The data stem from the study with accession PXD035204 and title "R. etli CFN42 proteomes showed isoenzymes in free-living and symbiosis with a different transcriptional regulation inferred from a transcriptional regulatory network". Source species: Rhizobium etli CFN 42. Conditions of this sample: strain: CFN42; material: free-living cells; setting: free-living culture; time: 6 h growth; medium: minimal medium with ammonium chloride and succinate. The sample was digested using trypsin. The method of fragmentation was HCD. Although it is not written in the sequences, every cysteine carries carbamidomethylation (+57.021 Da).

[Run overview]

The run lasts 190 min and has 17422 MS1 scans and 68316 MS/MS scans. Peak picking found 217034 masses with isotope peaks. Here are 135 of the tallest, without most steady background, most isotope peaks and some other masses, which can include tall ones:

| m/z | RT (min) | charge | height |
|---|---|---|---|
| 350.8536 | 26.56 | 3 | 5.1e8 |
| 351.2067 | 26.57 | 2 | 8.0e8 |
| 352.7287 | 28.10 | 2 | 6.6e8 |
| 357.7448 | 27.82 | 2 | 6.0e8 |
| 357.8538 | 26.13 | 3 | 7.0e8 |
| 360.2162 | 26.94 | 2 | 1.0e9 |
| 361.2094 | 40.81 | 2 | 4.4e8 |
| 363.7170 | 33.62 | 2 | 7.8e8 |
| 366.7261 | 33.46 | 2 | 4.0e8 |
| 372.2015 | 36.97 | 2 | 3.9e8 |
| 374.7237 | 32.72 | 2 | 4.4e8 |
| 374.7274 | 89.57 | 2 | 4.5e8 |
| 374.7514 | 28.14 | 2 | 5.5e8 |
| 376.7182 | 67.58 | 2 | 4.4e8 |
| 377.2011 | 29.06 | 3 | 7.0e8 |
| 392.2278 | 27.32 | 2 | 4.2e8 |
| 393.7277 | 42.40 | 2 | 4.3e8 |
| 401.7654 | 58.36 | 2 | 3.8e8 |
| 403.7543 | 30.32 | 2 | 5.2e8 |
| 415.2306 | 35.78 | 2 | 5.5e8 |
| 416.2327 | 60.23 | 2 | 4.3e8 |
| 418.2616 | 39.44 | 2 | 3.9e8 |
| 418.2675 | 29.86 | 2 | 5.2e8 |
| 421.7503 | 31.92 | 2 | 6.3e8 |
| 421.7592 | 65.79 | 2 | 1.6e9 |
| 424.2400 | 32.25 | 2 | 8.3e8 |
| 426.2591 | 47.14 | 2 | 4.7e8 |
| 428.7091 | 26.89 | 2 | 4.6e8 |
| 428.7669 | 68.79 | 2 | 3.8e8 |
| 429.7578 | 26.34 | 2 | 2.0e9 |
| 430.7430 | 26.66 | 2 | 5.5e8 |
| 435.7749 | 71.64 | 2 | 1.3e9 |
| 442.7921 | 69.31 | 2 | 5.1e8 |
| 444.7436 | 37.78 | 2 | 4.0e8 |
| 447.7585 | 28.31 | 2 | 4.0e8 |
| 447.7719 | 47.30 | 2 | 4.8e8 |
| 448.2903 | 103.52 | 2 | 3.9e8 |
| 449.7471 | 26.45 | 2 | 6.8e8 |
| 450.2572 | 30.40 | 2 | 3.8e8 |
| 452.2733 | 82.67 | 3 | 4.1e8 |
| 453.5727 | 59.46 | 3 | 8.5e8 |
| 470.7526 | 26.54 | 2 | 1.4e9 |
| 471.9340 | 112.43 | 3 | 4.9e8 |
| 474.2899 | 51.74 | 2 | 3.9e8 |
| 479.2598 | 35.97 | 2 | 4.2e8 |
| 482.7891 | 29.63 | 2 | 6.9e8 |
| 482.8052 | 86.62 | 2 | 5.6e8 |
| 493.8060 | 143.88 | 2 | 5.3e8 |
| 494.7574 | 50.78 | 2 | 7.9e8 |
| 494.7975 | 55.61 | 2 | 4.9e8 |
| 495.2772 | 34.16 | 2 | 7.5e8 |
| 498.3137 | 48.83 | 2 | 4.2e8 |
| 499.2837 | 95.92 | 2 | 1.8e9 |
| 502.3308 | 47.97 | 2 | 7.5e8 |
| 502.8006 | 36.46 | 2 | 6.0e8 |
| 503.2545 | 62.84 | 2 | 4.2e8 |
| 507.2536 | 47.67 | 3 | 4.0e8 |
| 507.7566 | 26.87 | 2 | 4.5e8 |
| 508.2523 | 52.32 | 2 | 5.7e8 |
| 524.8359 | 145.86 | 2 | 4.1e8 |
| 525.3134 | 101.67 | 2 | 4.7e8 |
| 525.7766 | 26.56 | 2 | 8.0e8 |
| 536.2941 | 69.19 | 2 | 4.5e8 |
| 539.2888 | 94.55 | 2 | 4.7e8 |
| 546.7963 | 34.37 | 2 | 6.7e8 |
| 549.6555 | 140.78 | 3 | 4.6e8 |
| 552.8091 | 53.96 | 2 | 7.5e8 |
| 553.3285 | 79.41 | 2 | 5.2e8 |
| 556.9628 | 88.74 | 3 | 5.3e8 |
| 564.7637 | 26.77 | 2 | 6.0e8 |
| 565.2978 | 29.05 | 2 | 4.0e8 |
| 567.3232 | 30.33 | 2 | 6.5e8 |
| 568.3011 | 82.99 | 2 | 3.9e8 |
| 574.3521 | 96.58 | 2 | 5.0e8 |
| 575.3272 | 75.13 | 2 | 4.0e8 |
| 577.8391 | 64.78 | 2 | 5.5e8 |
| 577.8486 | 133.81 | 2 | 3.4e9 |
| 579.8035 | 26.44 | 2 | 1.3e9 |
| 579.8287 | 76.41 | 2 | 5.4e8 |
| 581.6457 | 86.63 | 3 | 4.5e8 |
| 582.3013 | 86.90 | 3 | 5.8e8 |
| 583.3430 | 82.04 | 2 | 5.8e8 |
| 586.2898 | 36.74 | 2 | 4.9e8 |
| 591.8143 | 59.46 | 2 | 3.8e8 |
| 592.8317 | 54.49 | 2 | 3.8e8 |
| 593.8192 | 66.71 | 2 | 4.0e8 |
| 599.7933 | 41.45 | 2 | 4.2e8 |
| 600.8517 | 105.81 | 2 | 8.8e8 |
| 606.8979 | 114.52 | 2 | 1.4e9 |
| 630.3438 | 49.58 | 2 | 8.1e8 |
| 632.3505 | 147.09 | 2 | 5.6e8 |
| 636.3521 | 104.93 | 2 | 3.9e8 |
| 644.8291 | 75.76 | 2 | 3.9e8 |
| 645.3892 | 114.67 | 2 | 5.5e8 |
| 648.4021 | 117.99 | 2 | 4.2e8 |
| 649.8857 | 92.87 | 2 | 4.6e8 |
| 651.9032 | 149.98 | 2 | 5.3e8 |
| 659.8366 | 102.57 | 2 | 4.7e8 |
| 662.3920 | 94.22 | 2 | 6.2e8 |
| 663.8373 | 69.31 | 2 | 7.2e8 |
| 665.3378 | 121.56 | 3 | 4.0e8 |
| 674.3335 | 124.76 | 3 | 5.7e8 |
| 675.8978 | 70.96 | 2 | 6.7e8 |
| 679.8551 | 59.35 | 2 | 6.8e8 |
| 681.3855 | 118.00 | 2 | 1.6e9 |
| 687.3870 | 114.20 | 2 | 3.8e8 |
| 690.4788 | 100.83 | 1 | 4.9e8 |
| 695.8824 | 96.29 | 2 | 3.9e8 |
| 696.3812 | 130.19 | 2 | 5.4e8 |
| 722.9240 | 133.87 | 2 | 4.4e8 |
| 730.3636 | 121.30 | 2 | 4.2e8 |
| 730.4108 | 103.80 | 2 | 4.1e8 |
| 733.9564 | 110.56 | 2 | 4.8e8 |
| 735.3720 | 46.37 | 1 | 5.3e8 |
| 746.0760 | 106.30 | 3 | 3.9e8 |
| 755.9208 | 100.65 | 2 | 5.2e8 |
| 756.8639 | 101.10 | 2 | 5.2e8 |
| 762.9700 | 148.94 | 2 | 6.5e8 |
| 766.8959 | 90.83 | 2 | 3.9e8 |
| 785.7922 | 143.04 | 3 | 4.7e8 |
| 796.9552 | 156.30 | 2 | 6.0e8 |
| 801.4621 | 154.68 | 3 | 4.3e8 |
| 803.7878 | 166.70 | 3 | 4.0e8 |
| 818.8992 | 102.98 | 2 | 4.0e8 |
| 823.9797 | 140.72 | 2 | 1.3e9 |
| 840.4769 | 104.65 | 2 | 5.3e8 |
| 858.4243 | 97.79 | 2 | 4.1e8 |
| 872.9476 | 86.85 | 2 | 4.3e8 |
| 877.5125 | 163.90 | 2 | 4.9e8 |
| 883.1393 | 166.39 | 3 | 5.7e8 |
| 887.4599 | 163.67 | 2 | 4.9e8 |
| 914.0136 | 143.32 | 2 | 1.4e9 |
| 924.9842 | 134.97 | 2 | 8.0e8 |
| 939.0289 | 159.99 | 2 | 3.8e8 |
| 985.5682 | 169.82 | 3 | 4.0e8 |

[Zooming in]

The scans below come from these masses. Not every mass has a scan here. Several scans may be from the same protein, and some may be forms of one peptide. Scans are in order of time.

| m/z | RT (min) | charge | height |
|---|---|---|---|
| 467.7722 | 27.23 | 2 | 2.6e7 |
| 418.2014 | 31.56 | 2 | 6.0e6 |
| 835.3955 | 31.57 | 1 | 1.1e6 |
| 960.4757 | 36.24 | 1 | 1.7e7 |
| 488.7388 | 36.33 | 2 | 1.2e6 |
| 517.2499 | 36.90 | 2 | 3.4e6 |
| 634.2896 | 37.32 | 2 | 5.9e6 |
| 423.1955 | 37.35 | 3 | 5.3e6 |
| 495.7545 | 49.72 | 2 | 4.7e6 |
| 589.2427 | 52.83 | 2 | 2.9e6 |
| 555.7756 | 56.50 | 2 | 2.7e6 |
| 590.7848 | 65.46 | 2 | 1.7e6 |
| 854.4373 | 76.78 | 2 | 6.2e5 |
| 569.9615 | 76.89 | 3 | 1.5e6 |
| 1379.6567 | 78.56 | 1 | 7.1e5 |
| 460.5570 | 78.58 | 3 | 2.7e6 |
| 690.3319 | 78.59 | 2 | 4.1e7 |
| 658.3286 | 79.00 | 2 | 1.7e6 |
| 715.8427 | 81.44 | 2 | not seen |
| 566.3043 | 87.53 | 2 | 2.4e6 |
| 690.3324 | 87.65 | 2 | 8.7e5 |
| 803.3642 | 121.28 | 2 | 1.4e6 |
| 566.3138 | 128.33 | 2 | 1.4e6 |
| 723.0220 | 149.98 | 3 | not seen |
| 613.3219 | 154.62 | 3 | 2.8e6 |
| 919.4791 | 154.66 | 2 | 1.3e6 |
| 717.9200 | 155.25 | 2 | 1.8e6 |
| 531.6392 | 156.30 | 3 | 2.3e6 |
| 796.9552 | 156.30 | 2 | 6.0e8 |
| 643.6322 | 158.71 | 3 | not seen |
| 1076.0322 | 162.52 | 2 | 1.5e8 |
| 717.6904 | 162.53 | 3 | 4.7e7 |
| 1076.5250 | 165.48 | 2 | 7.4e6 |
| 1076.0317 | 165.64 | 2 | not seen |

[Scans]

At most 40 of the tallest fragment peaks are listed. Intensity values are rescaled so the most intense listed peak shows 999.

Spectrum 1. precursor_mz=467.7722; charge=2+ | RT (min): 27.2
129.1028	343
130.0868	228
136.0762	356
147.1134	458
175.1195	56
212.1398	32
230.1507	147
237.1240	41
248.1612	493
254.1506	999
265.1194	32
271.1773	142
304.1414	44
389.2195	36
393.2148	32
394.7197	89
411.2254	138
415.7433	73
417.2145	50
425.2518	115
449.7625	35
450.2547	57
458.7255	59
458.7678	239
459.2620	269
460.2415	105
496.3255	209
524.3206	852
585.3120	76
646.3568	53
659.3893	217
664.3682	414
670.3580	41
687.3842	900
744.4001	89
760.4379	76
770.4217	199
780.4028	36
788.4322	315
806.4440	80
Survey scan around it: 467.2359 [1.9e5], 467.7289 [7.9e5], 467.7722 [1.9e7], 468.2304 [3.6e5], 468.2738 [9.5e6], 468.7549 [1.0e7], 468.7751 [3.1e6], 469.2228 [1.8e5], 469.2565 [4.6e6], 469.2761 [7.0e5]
Fragment ions:
147.1134 → y1
806.4440 → y8
230.1507 → b2
393.2148 → b3
788.4322 → b8
394.7197 → b8(2+)
129.1028 → y1-H2O
130.0868 → y1-NH3
212.1398 → b2-H2O
237.1240 → b4-NH3(2+)
770.4217 → b8-H2O
760.4379 → a8
458.7678 → precursor-H2O(2+)
459.2620 → precursor-NH3(2+)
136.0762 → Imm-Y
Assignment: KTYPAAVGK
Assignment confidence: 90%
Protein: IS630 family insertion sequence transposase domain-containing protein (NXC12_CH01107, A0AAN1BD53)

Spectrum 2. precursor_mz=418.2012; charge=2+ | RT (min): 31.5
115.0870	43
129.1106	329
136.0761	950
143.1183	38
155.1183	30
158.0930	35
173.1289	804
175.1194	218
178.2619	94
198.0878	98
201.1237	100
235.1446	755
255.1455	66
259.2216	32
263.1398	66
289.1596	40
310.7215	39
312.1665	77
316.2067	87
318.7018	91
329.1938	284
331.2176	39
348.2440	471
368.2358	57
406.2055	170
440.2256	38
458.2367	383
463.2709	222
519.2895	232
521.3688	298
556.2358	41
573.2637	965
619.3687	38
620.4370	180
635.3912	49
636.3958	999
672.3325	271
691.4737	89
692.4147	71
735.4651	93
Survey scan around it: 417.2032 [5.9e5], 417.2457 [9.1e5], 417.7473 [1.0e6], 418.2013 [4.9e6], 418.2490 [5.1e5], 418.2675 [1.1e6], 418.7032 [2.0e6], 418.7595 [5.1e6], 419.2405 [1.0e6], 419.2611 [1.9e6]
Fragment ions:
175.1194 → y1
329.1938 → y3
458.2367 → y4
573.2637 → y5
672.3325 → y6
263.1398 → b2
158.0930 → y1-NH3
255.1455 → y2-NH3
312.1665 → y3-NH3
440.2256 → y4-H2O
556.2358 → y5-NH3
235.1446 → a2
136.0761 → Imm-Y
Assignment: YVDEGPR
Assignment confidence: 99%
Protein: Hypothetical conserved protein (RHE_PE00018, Q2K013)

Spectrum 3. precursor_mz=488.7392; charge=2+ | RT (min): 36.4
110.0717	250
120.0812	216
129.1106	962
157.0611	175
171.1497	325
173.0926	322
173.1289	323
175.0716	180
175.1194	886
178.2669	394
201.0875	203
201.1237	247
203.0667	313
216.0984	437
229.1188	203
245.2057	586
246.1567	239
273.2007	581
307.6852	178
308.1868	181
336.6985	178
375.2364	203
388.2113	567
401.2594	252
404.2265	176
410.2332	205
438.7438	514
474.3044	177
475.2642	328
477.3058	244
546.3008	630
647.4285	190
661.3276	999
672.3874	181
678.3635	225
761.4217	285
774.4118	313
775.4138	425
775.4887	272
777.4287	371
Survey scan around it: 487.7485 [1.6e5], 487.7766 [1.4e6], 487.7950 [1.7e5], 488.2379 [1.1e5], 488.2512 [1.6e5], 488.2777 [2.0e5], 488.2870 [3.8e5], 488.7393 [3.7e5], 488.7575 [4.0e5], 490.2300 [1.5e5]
Fragment ions:
175.1194 → y1
404.2265 → y3
475.2642 → y4
546.3008 → y5
661.3276 → y6
774.4118 → y7
203.0667 → b2
175.0716 → a2
Assignment: SDLDAATQR
Assignment confidence: 99%
Protein: ATP synthase subunit alpha (atpA, Q2K3G8)

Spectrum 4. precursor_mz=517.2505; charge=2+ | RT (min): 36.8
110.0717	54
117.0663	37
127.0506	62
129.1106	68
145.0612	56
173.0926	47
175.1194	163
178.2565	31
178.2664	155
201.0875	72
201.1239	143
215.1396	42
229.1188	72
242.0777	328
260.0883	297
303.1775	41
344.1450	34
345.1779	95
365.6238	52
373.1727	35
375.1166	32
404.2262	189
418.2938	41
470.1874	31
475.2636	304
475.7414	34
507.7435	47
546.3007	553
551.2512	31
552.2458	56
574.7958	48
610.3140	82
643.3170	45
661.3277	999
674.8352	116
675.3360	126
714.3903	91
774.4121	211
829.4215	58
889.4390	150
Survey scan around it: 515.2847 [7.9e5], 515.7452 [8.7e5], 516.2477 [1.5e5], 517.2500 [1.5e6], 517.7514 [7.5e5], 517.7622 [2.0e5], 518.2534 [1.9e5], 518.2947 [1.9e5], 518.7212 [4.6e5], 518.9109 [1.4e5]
Relative to scan 3, the neutral mass is about 57.02 Da heavier. Recurring here: that scan's y1, y3, y4, y5, y6 and y7. Shifted by that mass: scan 3's b2 to 260.0883 (b3 here).
Fragment ions:
175.1194 → y1
303.1775 → y2
404.2262 → y3
475.2636 → y4
546.3007 → y5
661.3277 → y6
774.4121 → y7
889.4390 → y8
145.0612 → b2
260.0883 → b3
373.1727 → b4
643.3170 → y6-H2O
127.0506 → b2-H2O
242.0777 → b3-H2O
470.1874 → b5-H2O
117.0663 → a2
345.1779 → a4
173.0926 → int AT
201.1239 → int DL-CO
229.1188 → int DL
344.1450 → int DLD
Assignment: GSDLDAATQR
Assignment confidence: 99%
Protein: ATP synthase subunit alpha (atpA, Q2K3G8)

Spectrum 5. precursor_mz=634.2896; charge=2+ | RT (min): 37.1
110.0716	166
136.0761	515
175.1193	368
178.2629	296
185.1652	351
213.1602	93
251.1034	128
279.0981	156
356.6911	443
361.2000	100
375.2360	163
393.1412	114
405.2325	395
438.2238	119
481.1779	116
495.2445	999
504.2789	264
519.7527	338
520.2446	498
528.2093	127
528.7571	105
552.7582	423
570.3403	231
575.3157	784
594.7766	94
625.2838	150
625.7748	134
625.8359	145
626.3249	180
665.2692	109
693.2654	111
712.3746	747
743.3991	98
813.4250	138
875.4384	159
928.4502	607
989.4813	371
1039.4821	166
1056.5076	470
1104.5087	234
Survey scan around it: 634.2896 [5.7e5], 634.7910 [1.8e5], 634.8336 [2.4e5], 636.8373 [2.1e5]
Fragment ions:
175.1193 → y1
375.2360 → y3
504.2789 → y4
575.3157 → y5
712.3746 → y6
356.6911 → y6(2+)
875.4384 → y7
438.2238 → y7(2+)
989.4813 → y9
495.2445 → y9(2+)
1104.5087 → y10
552.7582 → y10(2+)
279.0981 → b2
393.1412 → b4
693.2654 → b6
251.1034 → a2
665.2692 → a6
625.2838 → precursor-H2O(2+)
625.7748 → precursor-NH3(2+)
110.0716 → Imm-H
136.0761 → Imm-Y
Assignment: YDGGYHAETVR
Assignment confidence: 99%
Protein: Hypothetical conserved protein (RHE_PE00018, Q2K013)

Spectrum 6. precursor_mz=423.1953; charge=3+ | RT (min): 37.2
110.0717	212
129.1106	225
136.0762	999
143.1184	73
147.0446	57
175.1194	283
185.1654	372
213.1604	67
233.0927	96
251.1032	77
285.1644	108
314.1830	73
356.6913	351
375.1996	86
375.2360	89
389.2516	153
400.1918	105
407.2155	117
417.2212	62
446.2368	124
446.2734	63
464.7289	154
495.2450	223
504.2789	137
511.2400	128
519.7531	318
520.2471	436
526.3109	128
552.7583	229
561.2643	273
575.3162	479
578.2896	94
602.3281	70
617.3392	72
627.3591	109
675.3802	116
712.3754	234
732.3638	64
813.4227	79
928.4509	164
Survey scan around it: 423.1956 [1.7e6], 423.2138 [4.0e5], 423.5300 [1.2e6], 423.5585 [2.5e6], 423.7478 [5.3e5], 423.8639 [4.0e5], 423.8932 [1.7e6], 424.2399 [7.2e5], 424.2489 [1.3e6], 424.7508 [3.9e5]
The same neutral mass as scan 5, in a different charge state and at about the same time. Shared peaks include scan 5's y1, y3, y4, y5, y6, y6(2+), y9(2+) and y10(2+).
Fragment ions:
175.1194 → y1
375.2360 → y3
504.2789 → y4
575.3162 → y5
712.3754 → y6
356.6913 → y6(2+)
495.2450 → y9(2+)
552.7583 → y10(2+)
251.1032 → a2
110.0717 → Imm-H
136.0762 → Imm-Y
Assignment: YDGGYHAETVR
Assignment confidence: 99%
Protein: Hypothetical conserved protein (RHE_PE00018, Q2K013)

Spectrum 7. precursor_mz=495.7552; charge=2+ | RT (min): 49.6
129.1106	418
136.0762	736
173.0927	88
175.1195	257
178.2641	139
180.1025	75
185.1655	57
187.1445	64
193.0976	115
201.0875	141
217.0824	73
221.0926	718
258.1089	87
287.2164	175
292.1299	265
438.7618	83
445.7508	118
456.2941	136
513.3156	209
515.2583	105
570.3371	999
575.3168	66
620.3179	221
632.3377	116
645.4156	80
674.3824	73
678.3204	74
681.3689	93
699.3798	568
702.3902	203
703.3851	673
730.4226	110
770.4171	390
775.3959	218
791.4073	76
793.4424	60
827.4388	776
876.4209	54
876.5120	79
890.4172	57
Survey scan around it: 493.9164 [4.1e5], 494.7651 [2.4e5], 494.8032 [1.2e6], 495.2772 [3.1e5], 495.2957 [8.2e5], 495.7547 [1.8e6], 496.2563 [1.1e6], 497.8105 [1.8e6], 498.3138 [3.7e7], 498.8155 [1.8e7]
Fragment ions:
175.1195 → y1
456.2941 → y4
513.3156 → y5
570.3371 → y6
699.3798 → y7
770.4171 → y8
827.4388 → y9
221.0926 → b2
292.1299 → b3
681.3689 → y7-H2O
193.0976 → a2
173.0927 → int AE-CO
201.0875 → int AE
258.1089 → int GAE
136.0762 → Imm-Y
Assignment: YGAEGGPALR
Assignment confidence: 99%
Protein: Aldose 1-epimerase protein (RHE_PB00010, Q2K1T9)

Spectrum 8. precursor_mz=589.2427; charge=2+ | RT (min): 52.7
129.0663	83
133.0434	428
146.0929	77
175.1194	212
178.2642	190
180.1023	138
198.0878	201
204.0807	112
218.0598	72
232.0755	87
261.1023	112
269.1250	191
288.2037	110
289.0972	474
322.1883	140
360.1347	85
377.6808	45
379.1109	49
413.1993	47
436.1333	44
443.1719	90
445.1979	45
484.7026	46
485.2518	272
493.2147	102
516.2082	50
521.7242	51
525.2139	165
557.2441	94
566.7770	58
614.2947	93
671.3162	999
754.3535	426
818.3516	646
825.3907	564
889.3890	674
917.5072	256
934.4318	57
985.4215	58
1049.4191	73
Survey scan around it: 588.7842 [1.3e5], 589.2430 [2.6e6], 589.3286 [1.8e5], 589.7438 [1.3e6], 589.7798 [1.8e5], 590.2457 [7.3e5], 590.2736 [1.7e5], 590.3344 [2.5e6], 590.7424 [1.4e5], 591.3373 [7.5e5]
Fragment ions:
175.1194 → y1
322.1883 → y2
485.2518 → y3
614.2947 → y4
671.3162 → y5
818.3516 → y6
889.3890 → y7
445.1979 → y7(2+)
1049.4191 → y8
525.2139 → y8(2+)
129.0663 → b2
289.0972 → b3
360.1347 → b4
754.3535 → y6-CH4SO
825.3907 → y7-CH4SO
413.1993 → y7-CH4SO(2+)
985.4215 → y8-CH4SO
493.2147 → y8-CH4SO(2+)
516.2082 → y8-H2O(2+)
443.1719 → b5-CH4SO
261.1023 → a3
557.2441 → precursor-CH4SO(2+)
204.0807 → int CA-CO
218.0598 → int GC
232.0755 → int CA
379.1109 → int CAM[Oxidation]
436.1333 → int GCAM[Oxidation]
133.0434 → Imm-C(cam)
Assignment: AGCAM[Oxidation]GEYFR
Assignment confidence: 99%
Protein: ATP synthase subunit alpha (atpA, Q2K3G8)

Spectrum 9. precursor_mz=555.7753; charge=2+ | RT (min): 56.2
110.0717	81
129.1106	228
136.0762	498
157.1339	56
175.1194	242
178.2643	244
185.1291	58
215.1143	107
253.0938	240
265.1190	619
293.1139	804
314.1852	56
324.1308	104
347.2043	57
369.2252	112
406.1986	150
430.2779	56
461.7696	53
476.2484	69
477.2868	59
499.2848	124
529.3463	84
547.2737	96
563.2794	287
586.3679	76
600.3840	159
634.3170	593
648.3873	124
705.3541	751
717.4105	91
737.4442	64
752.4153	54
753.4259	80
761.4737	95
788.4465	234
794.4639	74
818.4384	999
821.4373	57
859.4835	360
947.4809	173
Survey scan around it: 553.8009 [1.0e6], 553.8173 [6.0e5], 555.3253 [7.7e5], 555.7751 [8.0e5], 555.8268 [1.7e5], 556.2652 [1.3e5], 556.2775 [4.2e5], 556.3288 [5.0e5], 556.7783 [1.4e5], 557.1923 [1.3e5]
Fragment ions:
175.1194 → y1
347.2043 → y3
476.2484 → y4
563.2794 → y5
634.3170 → y6
705.3541 → y7
818.4384 → y8
947.4809 → y9
293.1139 → b2
406.1986 → b3
265.1190 → a2
157.1339 → int LA-CO
185.1291 → int LA
136.0762 → Imm-Y
Assignment: YELAASEATR
Assignment confidence: 99%
Protein: Aldose 1-epimerase protein (RHE_PB00010, Q2K1T9)

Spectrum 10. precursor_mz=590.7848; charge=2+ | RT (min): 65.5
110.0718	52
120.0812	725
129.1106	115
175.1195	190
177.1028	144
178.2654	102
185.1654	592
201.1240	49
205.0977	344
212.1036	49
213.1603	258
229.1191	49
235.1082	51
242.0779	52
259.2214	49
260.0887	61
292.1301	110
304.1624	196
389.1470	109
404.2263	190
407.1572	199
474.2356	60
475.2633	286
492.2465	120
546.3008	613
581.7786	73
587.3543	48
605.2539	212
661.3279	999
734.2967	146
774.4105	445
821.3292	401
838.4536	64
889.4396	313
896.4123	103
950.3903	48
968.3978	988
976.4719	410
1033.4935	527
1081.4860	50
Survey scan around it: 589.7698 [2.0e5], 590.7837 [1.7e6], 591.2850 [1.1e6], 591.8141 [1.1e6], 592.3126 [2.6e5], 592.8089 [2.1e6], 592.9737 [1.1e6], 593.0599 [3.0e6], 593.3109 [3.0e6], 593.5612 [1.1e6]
Compared with scan 4, this peptide measures about 147.07 Da heavier. Shared peaks include scan 4's y1, y3, y4, y5, y6, y7 and y8. Shifted by that mass: scan 4's b2 to 292.1301 (b3 here), b3 to 407.1572 (b4 here).
Fragment ions:
175.1195 → y1
404.2263 → y3
475.2633 → y4
546.3008 → y5
661.3279 → y6
774.4105 → y7
889.4396 → y8
976.4719 → y9
1033.4935 → y10
205.0977 → b2
292.1301 → b3
407.1572 → b4
389.1470 → b4-H2O
177.1028 → a2
581.7786 → precursor-H2O(2+)
201.1240 → int DL-CO
229.1191 → int DL
242.0779 → int GSD-H2O
260.0887 → int GSD
120.0812 → Imm-F
Assignment: FGSDLDAATQR
Assignment confidence: 99%
Protein: ATP synthase subunit alpha (atpA, Q2K3G8)

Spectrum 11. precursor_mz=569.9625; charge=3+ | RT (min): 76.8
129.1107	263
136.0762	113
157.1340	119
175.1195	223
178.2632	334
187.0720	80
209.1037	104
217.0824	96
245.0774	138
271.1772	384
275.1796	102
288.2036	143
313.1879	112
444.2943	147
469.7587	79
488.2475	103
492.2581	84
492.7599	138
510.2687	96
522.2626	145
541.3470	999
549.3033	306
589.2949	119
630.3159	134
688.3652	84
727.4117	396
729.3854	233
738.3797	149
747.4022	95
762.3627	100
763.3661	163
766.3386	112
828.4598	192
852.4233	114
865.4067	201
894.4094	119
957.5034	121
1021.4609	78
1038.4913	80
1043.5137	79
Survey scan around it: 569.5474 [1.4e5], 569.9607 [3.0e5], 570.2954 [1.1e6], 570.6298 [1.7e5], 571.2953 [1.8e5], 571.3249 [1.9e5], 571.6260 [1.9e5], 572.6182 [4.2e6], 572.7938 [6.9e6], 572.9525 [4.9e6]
Fragment ions:
175.1195 → y1
444.2943 → y4
541.3470 → y5
271.1772 → y5(2+)
727.4117 → y7
209.1037 → b2
510.2687 → b5
738.3797 → b7
852.4233 → b8
1038.4913 → b10
492.2581 → b5-H2O
1021.4609 → b10-NH3
187.0720 → int EG
Assignment: AHTVTLDNEGEPGLVR
Assignment confidence: 99%
Protein: Aldose 1-epimerase protein (RHE_PB00010, Q2K1T9)

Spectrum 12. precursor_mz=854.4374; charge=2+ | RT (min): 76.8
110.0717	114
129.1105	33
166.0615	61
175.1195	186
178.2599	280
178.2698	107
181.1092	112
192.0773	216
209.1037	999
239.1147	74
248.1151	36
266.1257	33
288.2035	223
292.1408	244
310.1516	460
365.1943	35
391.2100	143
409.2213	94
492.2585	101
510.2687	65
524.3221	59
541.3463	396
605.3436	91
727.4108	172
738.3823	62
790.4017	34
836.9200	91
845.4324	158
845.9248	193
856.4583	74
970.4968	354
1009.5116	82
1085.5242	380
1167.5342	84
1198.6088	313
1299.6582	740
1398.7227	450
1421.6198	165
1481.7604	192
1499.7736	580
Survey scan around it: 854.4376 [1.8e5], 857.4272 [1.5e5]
The same neutral mass as scan 11, at another charge and at about the same time. The peaks in common include that scan's b2, b5, b7, y1, y5 and y7.
Fragment ions:
175.1195 → y1
541.3463 → y5
727.4108 → y7
856.4583 → y8
970.4968 → y9
1085.5242 → y10
1198.6088 → y11
1299.6582 → y12
1398.7227 → y13
1499.7736 → y14
209.1037 → b2
310.1516 → b3
409.2213 → b4
510.2687 → b5
738.3823 → b7
1167.5342 → b11
524.3221 → y5-NH3
1481.7604 → y14-H2O
292.1408 → b3-H2O
391.2100 → b4-H2O
492.2585 → b5-H2O
605.3436 → b6-H2O
181.1092 → a2
845.4324 → precursor-H2O(2+)
845.9248 → precursor-NH3(2+)
239.1147 → int HT
110.0717 → Imm-H
Assignment: AHTVTLDNEGEPGLVR
Assignment confidence: 99%
Protein: Aldose 1-epimerase protein (RHE_PB00010, Q2K1T9)

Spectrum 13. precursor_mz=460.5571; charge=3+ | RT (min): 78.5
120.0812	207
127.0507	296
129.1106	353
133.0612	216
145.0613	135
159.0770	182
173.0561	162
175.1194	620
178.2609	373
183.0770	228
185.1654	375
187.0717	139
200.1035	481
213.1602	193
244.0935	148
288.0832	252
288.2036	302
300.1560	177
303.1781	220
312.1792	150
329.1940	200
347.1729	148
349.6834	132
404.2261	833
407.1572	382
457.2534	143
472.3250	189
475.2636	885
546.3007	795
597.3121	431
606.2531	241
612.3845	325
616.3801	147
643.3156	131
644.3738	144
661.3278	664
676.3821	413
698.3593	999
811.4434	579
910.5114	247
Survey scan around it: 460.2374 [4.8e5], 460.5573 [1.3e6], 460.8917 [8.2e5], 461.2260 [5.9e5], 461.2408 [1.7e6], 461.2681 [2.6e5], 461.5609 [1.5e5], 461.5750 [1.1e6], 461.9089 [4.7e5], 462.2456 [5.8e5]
Relative to scan 10, this peptide measures about 199.09 Da heavier. The peaks in common include scan 10's y1, y3, y4, y5 and y6. Moved by the same mass: scan 10's b4 to 606.2531 (b6 here).
Fragment ions:
175.1194 → y1
303.1781 → y2
404.2261 → y3
475.2636 → y4
546.3007 → y5
661.3278 → y6
200.1035 → b2
347.1729 → b3
606.2531 → b6
457.2534 → y4-H2O
643.3156 → y6-H2O
183.0770 → b2-NH3
127.0507 → int GS-H2O
145.0613 → int GS
159.0770 → int DA-CO
187.0717 → int DA
300.1560 → int LDA
407.1572 → int FGSD
120.0812 → Imm-F
Assignment: AQFGSDLDAATQR
Assignment confidence: 99%
Protein: ATP synthase subunit alpha (atpA, Q2K3G8)

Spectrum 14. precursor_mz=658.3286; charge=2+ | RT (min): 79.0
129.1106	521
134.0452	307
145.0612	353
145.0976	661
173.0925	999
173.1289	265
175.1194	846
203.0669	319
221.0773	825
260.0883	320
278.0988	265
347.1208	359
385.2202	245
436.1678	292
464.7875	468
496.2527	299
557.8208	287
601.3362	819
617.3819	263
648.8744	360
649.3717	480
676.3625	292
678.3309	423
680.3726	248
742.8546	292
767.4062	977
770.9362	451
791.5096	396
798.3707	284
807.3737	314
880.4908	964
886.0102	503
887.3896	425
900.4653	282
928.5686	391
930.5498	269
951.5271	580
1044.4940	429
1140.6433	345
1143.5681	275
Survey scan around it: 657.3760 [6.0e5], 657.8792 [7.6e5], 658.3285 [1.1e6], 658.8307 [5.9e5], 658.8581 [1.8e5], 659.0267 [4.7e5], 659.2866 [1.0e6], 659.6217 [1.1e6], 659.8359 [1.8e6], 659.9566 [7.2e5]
Fragment ions:
134.0452 → y1
221.0773 → y2
278.0988 → y3
436.1678 → y5
1044.4940 → y11
1143.5681 → y12
173.0925 → b2
767.4062 → b8
880.4908 → b9
951.5271 → b10
203.0669 → y2-H2O
260.0883 → y3-H2O
347.1208 → y4-H2O
145.0976 → a2
145.0612 → int SG
Assignment: TAVSLSHAIASGSD
Assignment confidence: 99%
Protein: Exopolysaccharide production negative regulator protein (exoR1, Q2KC89)

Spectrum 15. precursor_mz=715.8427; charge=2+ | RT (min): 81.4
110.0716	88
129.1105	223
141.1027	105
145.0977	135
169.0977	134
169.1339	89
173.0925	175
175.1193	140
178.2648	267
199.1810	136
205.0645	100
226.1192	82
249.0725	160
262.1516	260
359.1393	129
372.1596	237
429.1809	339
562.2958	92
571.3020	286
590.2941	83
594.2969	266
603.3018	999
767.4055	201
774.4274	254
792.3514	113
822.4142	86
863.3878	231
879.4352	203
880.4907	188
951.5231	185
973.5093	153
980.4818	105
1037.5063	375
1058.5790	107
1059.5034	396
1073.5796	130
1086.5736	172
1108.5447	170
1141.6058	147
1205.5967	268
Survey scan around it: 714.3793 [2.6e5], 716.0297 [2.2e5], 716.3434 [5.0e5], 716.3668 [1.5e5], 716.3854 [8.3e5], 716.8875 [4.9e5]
Compared with scan 14, the neutral mass is about 115.03 Da heavier. The peaks in common include scan 14's b2, b8, b9 and b10. Moved by the same mass: that scan's y1 to 249.0725 (y2 here).
Fragment ions:
249.0725 → y2
173.0925 → b2
767.4055 → b8
880.4907 → b9
951.5231 → b10
145.0977 → a2
110.0716 → Imm-H
Assignment: TAVSLSHAIASGSDD
Assignment confidence: 90%
Protein: Exopolysaccharide production negative regulator protein (exoR1, Q2KC89)
Probably mixed in: LIPAGTGGTM[Oxidation]TQIR/2 at m/z 716.38, with y1 175.1193, y7 822.4142, y8 879.4352, y9 980.4818, y10 1037.5063, y11 1108.5447, y12 1205.5967

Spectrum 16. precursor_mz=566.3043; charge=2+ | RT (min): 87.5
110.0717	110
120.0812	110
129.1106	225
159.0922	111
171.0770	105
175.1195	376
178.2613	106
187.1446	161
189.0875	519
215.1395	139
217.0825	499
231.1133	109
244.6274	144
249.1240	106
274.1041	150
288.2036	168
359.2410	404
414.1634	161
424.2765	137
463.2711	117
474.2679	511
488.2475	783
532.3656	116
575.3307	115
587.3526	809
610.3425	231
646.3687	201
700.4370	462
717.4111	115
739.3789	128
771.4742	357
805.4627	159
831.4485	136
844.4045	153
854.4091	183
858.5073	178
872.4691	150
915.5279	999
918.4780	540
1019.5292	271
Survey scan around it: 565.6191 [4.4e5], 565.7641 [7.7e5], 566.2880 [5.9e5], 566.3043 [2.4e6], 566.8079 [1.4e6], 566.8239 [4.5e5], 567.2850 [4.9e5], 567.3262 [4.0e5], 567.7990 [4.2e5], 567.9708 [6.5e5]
Fragment ions:
175.1195 → y1
288.2036 → y2
359.2410 → y3
474.2679 → y4
587.3526 → y5
700.4370 → y6
771.4742 → y7
858.5073 → y8
915.5279 → y9
217.0825 → b2
274.1041 → b3
844.4045 → b9
414.1634 → b5-H2O
189.0875 → a2
Assignment: SEGSAILDAIR
Assignment confidence: 99%
Protein: ATP synthase subunit alpha (atpA, Q2K3G8)
Probably mixed in: ITSNAATLWR/2 at m/z 566.81, with b2 215.1395, y4 575.3307, y5 646.3687, y6 717.4111, y7 831.4485, y8 918.4780, y9 1019.5292

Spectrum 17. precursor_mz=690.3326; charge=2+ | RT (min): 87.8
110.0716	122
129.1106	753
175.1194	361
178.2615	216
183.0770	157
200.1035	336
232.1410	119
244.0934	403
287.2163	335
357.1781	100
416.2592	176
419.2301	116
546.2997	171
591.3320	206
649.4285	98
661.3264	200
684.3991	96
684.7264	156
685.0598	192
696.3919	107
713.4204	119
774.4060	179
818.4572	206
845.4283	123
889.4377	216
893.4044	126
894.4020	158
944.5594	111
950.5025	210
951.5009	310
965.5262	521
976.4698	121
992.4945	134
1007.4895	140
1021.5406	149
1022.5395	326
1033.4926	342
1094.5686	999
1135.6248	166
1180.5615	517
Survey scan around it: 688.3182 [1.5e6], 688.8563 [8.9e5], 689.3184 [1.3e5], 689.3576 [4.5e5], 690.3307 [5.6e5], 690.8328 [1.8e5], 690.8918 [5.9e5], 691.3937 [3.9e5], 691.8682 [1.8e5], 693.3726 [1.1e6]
The same neutral mass as scan 13, in a different charge state, but 9 min later. The peaks in common include scan 13's b2, y1, y5 and y6.
Fragment ions:
175.1194 → y1
546.2997 → y5
661.3264 → y6
774.4060 → y7
889.4377 → y8
976.4698 → y9
1033.4926 → y10
1180.5615 → y11
200.1035 → b2
183.0770 → b2-NH3
Assignment: AQFGSDLDAATQR
Assignment confidence: 99%
Protein: ATP synthase subunit alpha (atpA, Q2K3G8)

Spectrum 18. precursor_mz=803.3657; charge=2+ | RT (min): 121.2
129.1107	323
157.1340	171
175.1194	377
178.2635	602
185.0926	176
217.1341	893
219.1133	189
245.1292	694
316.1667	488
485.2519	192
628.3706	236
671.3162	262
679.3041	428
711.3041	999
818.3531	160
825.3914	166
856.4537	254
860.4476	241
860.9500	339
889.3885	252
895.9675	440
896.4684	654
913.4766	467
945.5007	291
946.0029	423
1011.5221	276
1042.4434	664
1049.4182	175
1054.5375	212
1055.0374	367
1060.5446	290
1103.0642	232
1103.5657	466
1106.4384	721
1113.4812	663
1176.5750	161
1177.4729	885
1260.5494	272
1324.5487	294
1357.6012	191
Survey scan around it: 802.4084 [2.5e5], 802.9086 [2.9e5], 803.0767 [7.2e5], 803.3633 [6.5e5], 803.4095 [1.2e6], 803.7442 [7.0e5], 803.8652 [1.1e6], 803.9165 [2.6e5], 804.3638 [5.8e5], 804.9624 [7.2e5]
Against scan 8, this peptide measures about 428.25 Da heavier. The peaks in common include that scan's y1, y3, y5, y6, y7 and y8.
Fragment ions:
175.1194 → y1
485.2519 → y3
671.3162 → y5
818.3531 → y6
889.3885 → y7
1049.4182 → y8
1106.4384 → y9
1177.4729 → y10
1324.5487 → y11
711.3041 → y12(2+)
825.3914 → y7-CH4SO
1042.4434 → y9-CH4SO
1113.4812 → y10-CH4SO
1260.5494 → y11-CH4SO
1357.6012 → y12-CH4SO
679.3041 → y12-CH4SO(2+)
157.1340 → a2
316.1667 → int APF
Assignment: LAPFAGCAM[Oxidation]GEYFR
Assignment confidence: 99%
Protein: ATP synthase subunit alpha (atpA, Q2K3G8)

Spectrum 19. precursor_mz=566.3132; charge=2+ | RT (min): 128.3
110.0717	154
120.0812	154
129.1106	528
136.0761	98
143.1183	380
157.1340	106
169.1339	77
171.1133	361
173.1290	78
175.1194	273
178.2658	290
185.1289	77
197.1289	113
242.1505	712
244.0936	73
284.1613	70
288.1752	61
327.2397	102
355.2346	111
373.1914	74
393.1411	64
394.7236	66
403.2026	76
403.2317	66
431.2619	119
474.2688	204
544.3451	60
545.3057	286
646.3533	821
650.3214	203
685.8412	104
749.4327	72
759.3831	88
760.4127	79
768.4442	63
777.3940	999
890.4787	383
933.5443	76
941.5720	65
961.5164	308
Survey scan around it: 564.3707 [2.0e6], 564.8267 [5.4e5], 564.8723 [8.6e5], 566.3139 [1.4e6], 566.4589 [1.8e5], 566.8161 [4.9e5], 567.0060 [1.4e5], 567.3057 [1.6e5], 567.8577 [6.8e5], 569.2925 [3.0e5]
Fragment ions:
175.1194 → y1
403.2317 → y3
474.2688 → y4
545.3057 → y5
646.3533 → y6
777.3940 → y7
890.4787 → y8
961.5164 → y9
171.1133 → b2
242.1505 → b3
355.2346 → b4
759.3831 → y7-H2O
143.1183 → a2
327.2397 → a4
157.1340 → int LA-CO
185.1289 → int LA
Assignment: GLALMTAALDR
Assignment confidence: 99%
Protein: Exopolysaccharide production negative regulator protein (exoR1, Q2KC89)

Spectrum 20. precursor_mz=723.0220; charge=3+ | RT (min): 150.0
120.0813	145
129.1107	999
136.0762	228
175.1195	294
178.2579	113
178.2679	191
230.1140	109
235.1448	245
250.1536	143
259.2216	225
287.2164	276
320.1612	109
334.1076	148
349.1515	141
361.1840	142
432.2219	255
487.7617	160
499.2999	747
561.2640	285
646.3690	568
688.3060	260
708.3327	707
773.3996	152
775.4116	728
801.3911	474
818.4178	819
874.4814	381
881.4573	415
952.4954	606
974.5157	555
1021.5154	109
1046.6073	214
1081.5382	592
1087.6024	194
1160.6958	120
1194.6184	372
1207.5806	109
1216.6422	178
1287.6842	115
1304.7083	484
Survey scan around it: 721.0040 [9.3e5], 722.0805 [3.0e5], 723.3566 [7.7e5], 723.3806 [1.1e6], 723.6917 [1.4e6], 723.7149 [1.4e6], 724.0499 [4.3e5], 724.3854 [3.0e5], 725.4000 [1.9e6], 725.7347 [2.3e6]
Fragment ions:
175.1195 → y1
499.2999 → y5
250.1536 → y5(2+)
646.3690 → y6
775.4116 → y7
874.4814 → y8
1021.5154 → y9
1207.5806 → y11
320.1612 → b3
801.3911 → y15-H2O(2+)
235.1448 → a2
334.1076 → int GEM[Oxidation]
120.0813 → Imm-F
136.0762 → Imm-Y
Assignment: VYGLDNVQAGEM[Oxidation]VEFPGGIR
Assignment confidence: 90%
Protein: ATP synthase subunit alpha (atpA, Q2K3G8)

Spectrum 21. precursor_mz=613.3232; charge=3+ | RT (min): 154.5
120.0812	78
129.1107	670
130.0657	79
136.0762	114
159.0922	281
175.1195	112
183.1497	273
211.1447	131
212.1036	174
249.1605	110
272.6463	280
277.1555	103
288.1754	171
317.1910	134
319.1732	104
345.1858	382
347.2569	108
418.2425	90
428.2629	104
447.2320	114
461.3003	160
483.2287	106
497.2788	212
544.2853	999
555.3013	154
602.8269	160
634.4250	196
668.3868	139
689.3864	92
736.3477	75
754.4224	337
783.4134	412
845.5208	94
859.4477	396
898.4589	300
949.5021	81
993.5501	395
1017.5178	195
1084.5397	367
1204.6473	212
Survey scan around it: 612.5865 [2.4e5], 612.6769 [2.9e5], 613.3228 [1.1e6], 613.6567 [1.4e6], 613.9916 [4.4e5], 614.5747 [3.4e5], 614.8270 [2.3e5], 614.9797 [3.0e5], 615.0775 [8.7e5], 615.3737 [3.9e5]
Fragment ions:
175.1195 → y1
319.1732 → y3
447.2320 → y5
544.2853 → y6
272.6463 → y6(2+)
754.4224 → y8
898.4589 → b9
1084.5397 → b10
120.0812 → Imm-F
159.0922 → Imm-W
Assignment: GLGFHPAFAWPLPGASGR
Assignment confidence: 90%
Protein: Aldose 1-epimerase protein (RHE_PB00010, Q2K1T9)

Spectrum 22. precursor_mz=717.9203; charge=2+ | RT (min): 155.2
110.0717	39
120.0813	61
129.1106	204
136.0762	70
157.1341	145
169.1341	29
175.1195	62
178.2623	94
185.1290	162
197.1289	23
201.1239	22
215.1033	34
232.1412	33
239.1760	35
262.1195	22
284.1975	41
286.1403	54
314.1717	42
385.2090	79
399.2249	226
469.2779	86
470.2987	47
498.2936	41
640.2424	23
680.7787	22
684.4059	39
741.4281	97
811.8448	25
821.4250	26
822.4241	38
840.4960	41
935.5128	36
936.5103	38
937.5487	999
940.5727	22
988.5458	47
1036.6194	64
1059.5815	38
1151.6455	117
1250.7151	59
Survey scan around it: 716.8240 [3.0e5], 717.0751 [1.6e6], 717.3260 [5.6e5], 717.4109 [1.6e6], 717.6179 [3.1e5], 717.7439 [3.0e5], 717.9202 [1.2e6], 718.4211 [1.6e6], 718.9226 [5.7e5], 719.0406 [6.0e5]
Fragment ions:
175.1195 → y1
232.1412 → y2
684.4059 → y6
741.4281 → y7
840.4960 → y8
937.5487 → y9
469.2779 → y9(2+)
1036.6194 → y10
1151.6455 → y11
1250.7151 → y12
185.1290 → b2
284.1975 → b3
399.2249 → b4
498.2936 → b5
157.1341 → a2
470.2987 → a5
169.1341 → int VP-CO
197.1289 → int VP
215.1033 → int VD
314.1717 → int VDV
Assignment: AIVDVPVGPELLGR
Assignment confidence: 99%
Protein: ATP synthase subunit alpha (atpA, Q2K3G8)

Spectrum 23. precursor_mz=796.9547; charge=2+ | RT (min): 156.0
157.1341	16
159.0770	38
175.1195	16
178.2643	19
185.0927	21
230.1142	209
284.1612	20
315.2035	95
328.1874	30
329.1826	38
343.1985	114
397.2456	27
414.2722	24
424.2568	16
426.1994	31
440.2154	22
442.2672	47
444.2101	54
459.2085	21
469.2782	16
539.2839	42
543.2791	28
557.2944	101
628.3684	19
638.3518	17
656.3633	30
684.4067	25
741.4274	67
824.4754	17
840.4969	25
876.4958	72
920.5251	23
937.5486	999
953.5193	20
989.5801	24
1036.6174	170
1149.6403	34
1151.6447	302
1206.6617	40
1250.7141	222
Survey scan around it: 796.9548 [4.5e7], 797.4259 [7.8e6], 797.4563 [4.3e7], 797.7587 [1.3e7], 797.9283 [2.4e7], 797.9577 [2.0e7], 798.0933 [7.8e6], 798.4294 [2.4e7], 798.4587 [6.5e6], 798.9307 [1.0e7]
Against scan 22, the neutral mass is about 158.07 Da heavier. Shared peaks include that scan's y6, y7, y8, y9, y9(2+), y10, y11 and y12. Shifted by that mass: that scan's b2 to 343.1985 (b4 here), b3 to 442.2672 (b5 here), b4 to 557.2944 (b6 here), b5 to 656.3633 (b7 here).
Fragment ions:
175.1195 → y1
684.4067 → y6
741.4274 → y7
840.4969 → y8
937.5486 → y9
469.2782 → y9(2+)
1036.6174 → y10
1151.6447 → y11
1250.7141 → y12
159.0770 → b2
230.1142 → b3
343.1985 → b4
442.2672 → b5
557.2944 → b6
656.3633 → b7
920.5251 → y9-NH3
424.2568 → b5-H2O
539.2839 → b6-H2O
638.3518 → b7-H2O
315.2035 → a4
414.2722 → a5
628.3684 → a7
328.1874 → int IVD
Assignment: TGAIVDVPVGPELLGR
Assignment confidence: 99%
Protein: ATP synthase subunit alpha (atpA, Q2K3G8)

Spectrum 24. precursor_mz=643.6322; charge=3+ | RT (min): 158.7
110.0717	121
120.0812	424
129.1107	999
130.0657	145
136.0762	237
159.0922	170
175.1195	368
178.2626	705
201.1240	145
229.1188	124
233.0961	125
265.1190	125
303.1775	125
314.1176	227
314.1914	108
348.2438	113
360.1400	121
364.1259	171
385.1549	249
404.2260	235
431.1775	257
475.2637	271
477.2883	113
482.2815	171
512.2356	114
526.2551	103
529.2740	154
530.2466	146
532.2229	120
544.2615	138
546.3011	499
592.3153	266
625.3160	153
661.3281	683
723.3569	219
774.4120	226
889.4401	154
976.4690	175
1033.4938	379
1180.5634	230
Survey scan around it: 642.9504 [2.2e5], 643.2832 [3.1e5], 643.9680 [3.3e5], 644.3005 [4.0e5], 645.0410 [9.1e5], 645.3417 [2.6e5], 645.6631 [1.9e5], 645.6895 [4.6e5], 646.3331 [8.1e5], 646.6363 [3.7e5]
Against scan 17, the neutral mass is about 549.22 Da heavier. Shared peaks include that scan's y1, y5, y6, y7, y8, y9, y10 and y11.
Fragment ions:
175.1195 → y1
303.1775 → y2
404.2260 → y3
475.2637 → y4
546.3011 → y5
661.3281 → y6
774.4120 → y7
889.4401 → y8
976.4690 → y9
1033.4938 → y10
1180.5634 → y11
529.2740 → y5-NH3
314.1176 → b3-H2O
385.1549 → b4-H2O
532.2229 → b5-H2O
233.0961 → a2
201.1240 → int DL-CO
229.1188 → int DL
431.1775 → int SDLD
120.0812 → Imm-F
Assignment: EMAAFAQFGSDLDAATQR
Assignment confidence: 99%
Protein: ATP synthase subunit alpha (atpA, Q2K3G8)

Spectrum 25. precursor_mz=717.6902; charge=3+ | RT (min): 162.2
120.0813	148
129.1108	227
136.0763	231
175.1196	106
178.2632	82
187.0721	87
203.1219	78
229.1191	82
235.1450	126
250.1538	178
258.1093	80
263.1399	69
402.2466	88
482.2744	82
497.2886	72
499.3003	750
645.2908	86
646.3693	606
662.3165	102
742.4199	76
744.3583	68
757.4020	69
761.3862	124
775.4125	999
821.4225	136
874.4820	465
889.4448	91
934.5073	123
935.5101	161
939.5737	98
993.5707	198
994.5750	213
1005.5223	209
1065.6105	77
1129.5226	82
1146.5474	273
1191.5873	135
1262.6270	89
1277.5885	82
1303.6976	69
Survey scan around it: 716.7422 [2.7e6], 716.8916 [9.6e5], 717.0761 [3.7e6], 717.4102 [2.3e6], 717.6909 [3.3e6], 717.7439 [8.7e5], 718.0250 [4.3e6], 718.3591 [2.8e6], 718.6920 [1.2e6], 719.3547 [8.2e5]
Compared with scan 20, the neutral mass is about 16.00 Da lighter. Recurring here: that scan's y1, y5, y5(2+), y6, y7 and y8. Moved by the same mass: that scan's y9 to 1005.5223, y11 to 1191.5873.
Fragment ions:
175.1196 → y1
402.2466 → y4
499.3003 → y5
250.1538 → y5(2+)
646.3693 → y6
775.4125 → y7
874.4820 → y8
1005.5223 → y9
1191.5873 → y11
1262.6270 → y12
263.1399 → b2
662.3165 → b6
761.3862 → b7
889.4448 → b8
1146.5474 → b11
1277.5885 → b12
482.2744 → y5-NH3
757.4020 → y7-H2O
645.2908 → b6-NH3
744.3583 → b7-NH3
1129.5226 → b11-NH3
235.1450 → a2
187.0721 → int GE
229.1191 → int LD
258.1093 → int AGE
120.0813 → Imm-F
136.0763 → Imm-Y
Assignment: VYGLDNVQAGEMVEFPGGIR
Assignment confidence: 99%
Protein: ATP synthase subunit alpha (atpA, Q2K3G8)

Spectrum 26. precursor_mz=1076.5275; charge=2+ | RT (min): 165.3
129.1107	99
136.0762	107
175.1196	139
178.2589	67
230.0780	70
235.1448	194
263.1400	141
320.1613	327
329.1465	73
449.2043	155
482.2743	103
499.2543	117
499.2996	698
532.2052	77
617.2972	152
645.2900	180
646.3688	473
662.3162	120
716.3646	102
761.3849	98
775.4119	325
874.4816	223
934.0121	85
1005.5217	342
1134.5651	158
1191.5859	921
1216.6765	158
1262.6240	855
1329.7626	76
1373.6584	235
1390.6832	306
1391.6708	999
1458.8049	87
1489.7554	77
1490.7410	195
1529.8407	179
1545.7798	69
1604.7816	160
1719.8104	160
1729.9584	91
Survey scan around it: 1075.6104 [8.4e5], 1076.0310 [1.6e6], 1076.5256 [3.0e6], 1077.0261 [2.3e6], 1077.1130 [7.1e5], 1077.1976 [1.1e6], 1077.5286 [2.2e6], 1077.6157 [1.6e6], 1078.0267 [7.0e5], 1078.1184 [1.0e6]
Compared with scan 25, this peptide measures about 0.99 Da heavier. The peaks in common include scan 25's y1, y5, y6, y7, y8, y9, y11 and y12.
Fragment ions:
175.1196 → y1
499.2996 → y5
646.3688 → y6
775.4119 → y7
874.4816 → y8
1005.5217 → y9
1134.5651 → y10
1191.5859 → y11
1262.6240 → y12
1391.6708 → y13
1490.7410 → y14
1604.7816 → y15
1719.8104 → y16
263.1400 → b2
320.1613 → b3
662.3162 → b6
761.3849 → b7
482.2743 → y5-NH3
1373.6584 → y13-H2O
645.2900 → b6-NH3
235.1448 → a2
230.0780 → int DN
329.1465 → int DNV
449.2043 → int YGLD
136.0762 → Imm-Y
Assignment: VYGLDNVQ[Deamidated]AGEMVEFPGGIR
Assignment confidence: 98%
Protein: ATP synthase subunit alpha (atpA, Q2K3G8)

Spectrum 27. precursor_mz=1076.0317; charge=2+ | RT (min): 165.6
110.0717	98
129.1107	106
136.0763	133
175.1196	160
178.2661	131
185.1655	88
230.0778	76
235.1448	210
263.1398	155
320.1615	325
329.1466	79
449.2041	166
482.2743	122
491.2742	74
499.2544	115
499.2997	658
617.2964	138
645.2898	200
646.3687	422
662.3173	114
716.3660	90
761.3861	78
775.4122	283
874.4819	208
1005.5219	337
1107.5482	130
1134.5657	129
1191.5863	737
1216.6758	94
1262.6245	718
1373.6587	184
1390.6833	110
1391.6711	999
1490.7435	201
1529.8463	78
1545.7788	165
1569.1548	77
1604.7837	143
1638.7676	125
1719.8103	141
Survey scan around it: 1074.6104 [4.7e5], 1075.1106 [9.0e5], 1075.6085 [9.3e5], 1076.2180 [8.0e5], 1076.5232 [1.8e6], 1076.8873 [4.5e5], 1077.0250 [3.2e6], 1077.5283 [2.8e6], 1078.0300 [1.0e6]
The same neutral mass as scan 25, at another charge, but 3 min later. The peaks in common include scan 25's y1, y5, y6, y7, y8, y9, y11 and y12.
Fragment ions:
175.1196 → y1
499.2997 → y5
646.3687 → y6
775.4122 → y7
874.4819 → y8
1005.5219 → y9
1134.5657 → y10
1191.5863 → y11
1262.6245 → y12
1390.6833 → y13
263.1398 → b2
320.1615 → b3
662.3173 → b6
761.3861 → b7
482.2743 → y5-NH3
1373.6587 → y13-NH3
645.2898 → b6-NH3
235.1448 → a2
230.0778 → int DN
329.1466 → int DNV
449.2041 → int YGLD
136.0763 → Imm-Y
Assignment: VYGLDNVQAGEMVEFPGGIR
Assignment confidence: 99%
Protein: ATP synthase subunit alpha (atpA, Q2K3G8)

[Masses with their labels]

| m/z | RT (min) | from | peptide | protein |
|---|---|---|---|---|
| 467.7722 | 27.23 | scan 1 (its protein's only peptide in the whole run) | KTYPAAVGK | IS630 family insertion sequence transposase domain-containing protein (A0AAN1BD53) (rests on one peptide) |
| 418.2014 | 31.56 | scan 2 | YVDEGPR | Hypothetical conserved protein (Q2K013) |
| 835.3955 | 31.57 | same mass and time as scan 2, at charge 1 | YVDEGPR | Hypothetical conserved protein (Q2K013) |
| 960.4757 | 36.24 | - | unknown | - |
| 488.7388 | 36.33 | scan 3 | SDLDAATQR | atpA |
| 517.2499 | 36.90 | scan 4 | GSDLDAATQR | atpA |
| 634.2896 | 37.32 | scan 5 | YDGGYHAETVR | Hypothetical conserved protein (Q2K013) |
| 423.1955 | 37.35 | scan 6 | YDGGYHAETVR | Hypothetical conserved protein (Q2K013) |
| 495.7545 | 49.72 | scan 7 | YGAEGGPALR | Aldose 1-epimerase protein (Q2K1T9) |
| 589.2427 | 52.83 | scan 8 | AGCAM[Oxidation]GEYFR | atpA |
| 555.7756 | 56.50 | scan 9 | YELAASEATR | Aldose 1-epimerase protein (Q2K1T9) |
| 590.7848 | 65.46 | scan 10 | FGSDLDAATQR | atpA |
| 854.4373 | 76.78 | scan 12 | AHTVTLDNEGEPGLVR | Aldose 1-epimerase protein (Q2K1T9) |
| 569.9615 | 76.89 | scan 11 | AHTVTLDNEGEPGLVR | Aldose 1-epimerase protein (Q2K1T9) |
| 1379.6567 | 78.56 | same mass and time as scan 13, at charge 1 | AQFGSDLDAATQR | atpA |
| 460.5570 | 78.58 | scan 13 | AQFGSDLDAATQR | atpA |
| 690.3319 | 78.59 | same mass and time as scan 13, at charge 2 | AQFGSDLDAATQR | atpA |
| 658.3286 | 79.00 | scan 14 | TAVSLSHAIASGSD | exoR1 |
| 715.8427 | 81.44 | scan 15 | TAVSLSHAIASGSDD | exoR1 |
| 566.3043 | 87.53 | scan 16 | SEGSAILDAIR | atpA |
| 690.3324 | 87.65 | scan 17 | AQFGSDLDAATQR | atpA |
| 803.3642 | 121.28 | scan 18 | LAPFAGCAM[Oxidation]GEYFR | atpA |
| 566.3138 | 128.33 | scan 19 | GLALMTAALDR | exoR1 |
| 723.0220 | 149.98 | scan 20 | VYGLDNVQAGEM[Oxidation]VEFPGGIR | atpA |
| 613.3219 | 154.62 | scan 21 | GLGFHPAFAWPLPGASGR | Aldose 1-epimerase protein (Q2K1T9) |
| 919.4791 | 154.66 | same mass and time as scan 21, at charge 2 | GLGFHPAFAWPLPGASGR | Aldose 1-epimerase protein (Q2K1T9) |
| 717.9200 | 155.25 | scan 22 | AIVDVPVGPELLGR | atpA |
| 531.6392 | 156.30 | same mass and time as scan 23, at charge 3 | TGAIVDVPVGPELLGR | atpA |
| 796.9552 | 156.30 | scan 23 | TGAIVDVPVGPELLGR | atpA |
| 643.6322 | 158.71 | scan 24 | EMAAFAQFGSDLDAATQR | atpA |
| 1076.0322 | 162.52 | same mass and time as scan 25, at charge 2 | VYGLDNVQAGEMVEFPGGIR | atpA |
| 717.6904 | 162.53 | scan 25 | VYGLDNVQAGEMVEFPGGIR | atpA |
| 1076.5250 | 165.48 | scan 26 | VYGLDNVQ[Deamidated]AGEMVEFPGGIR | atpA |
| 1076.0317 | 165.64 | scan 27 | VYGLDNVQAGEMVEFPGGIR | atpA |

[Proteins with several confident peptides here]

- Scans 2, 5 and 6: 2 peptides of Hypothetical conserved protein (RHE_PE00018, Q2K013). These scans cover residues 61-67 and 90-100 of its 103 residues.
- Scans 3, 4, 8, 10, 13, 16, 17, 18, 20, 22, 23, 24, 25, 26 and 27: 11 peptides of ATP synthase subunit alpha (atpA, Q2K3G8). These scans cover residues 41-60, 91-106, 245-258, 399-416 and 474-484 of its 509 residues.
- Scans 7, 9, 11, 12 and 21: 4 peptides of Aldose 1-epimerase protein (RHE_PB00010, Q2K1T9). These scans cover residues 94-103, 140-173 and 217-226 of its 289 residues.
- Scans 14, 15 and 19: 3 peptides of Exopolysaccharide production negative regulator protein (exoR1, Q2KC89). These scans cover residues 214-224 and 251-265 of its 265 residues.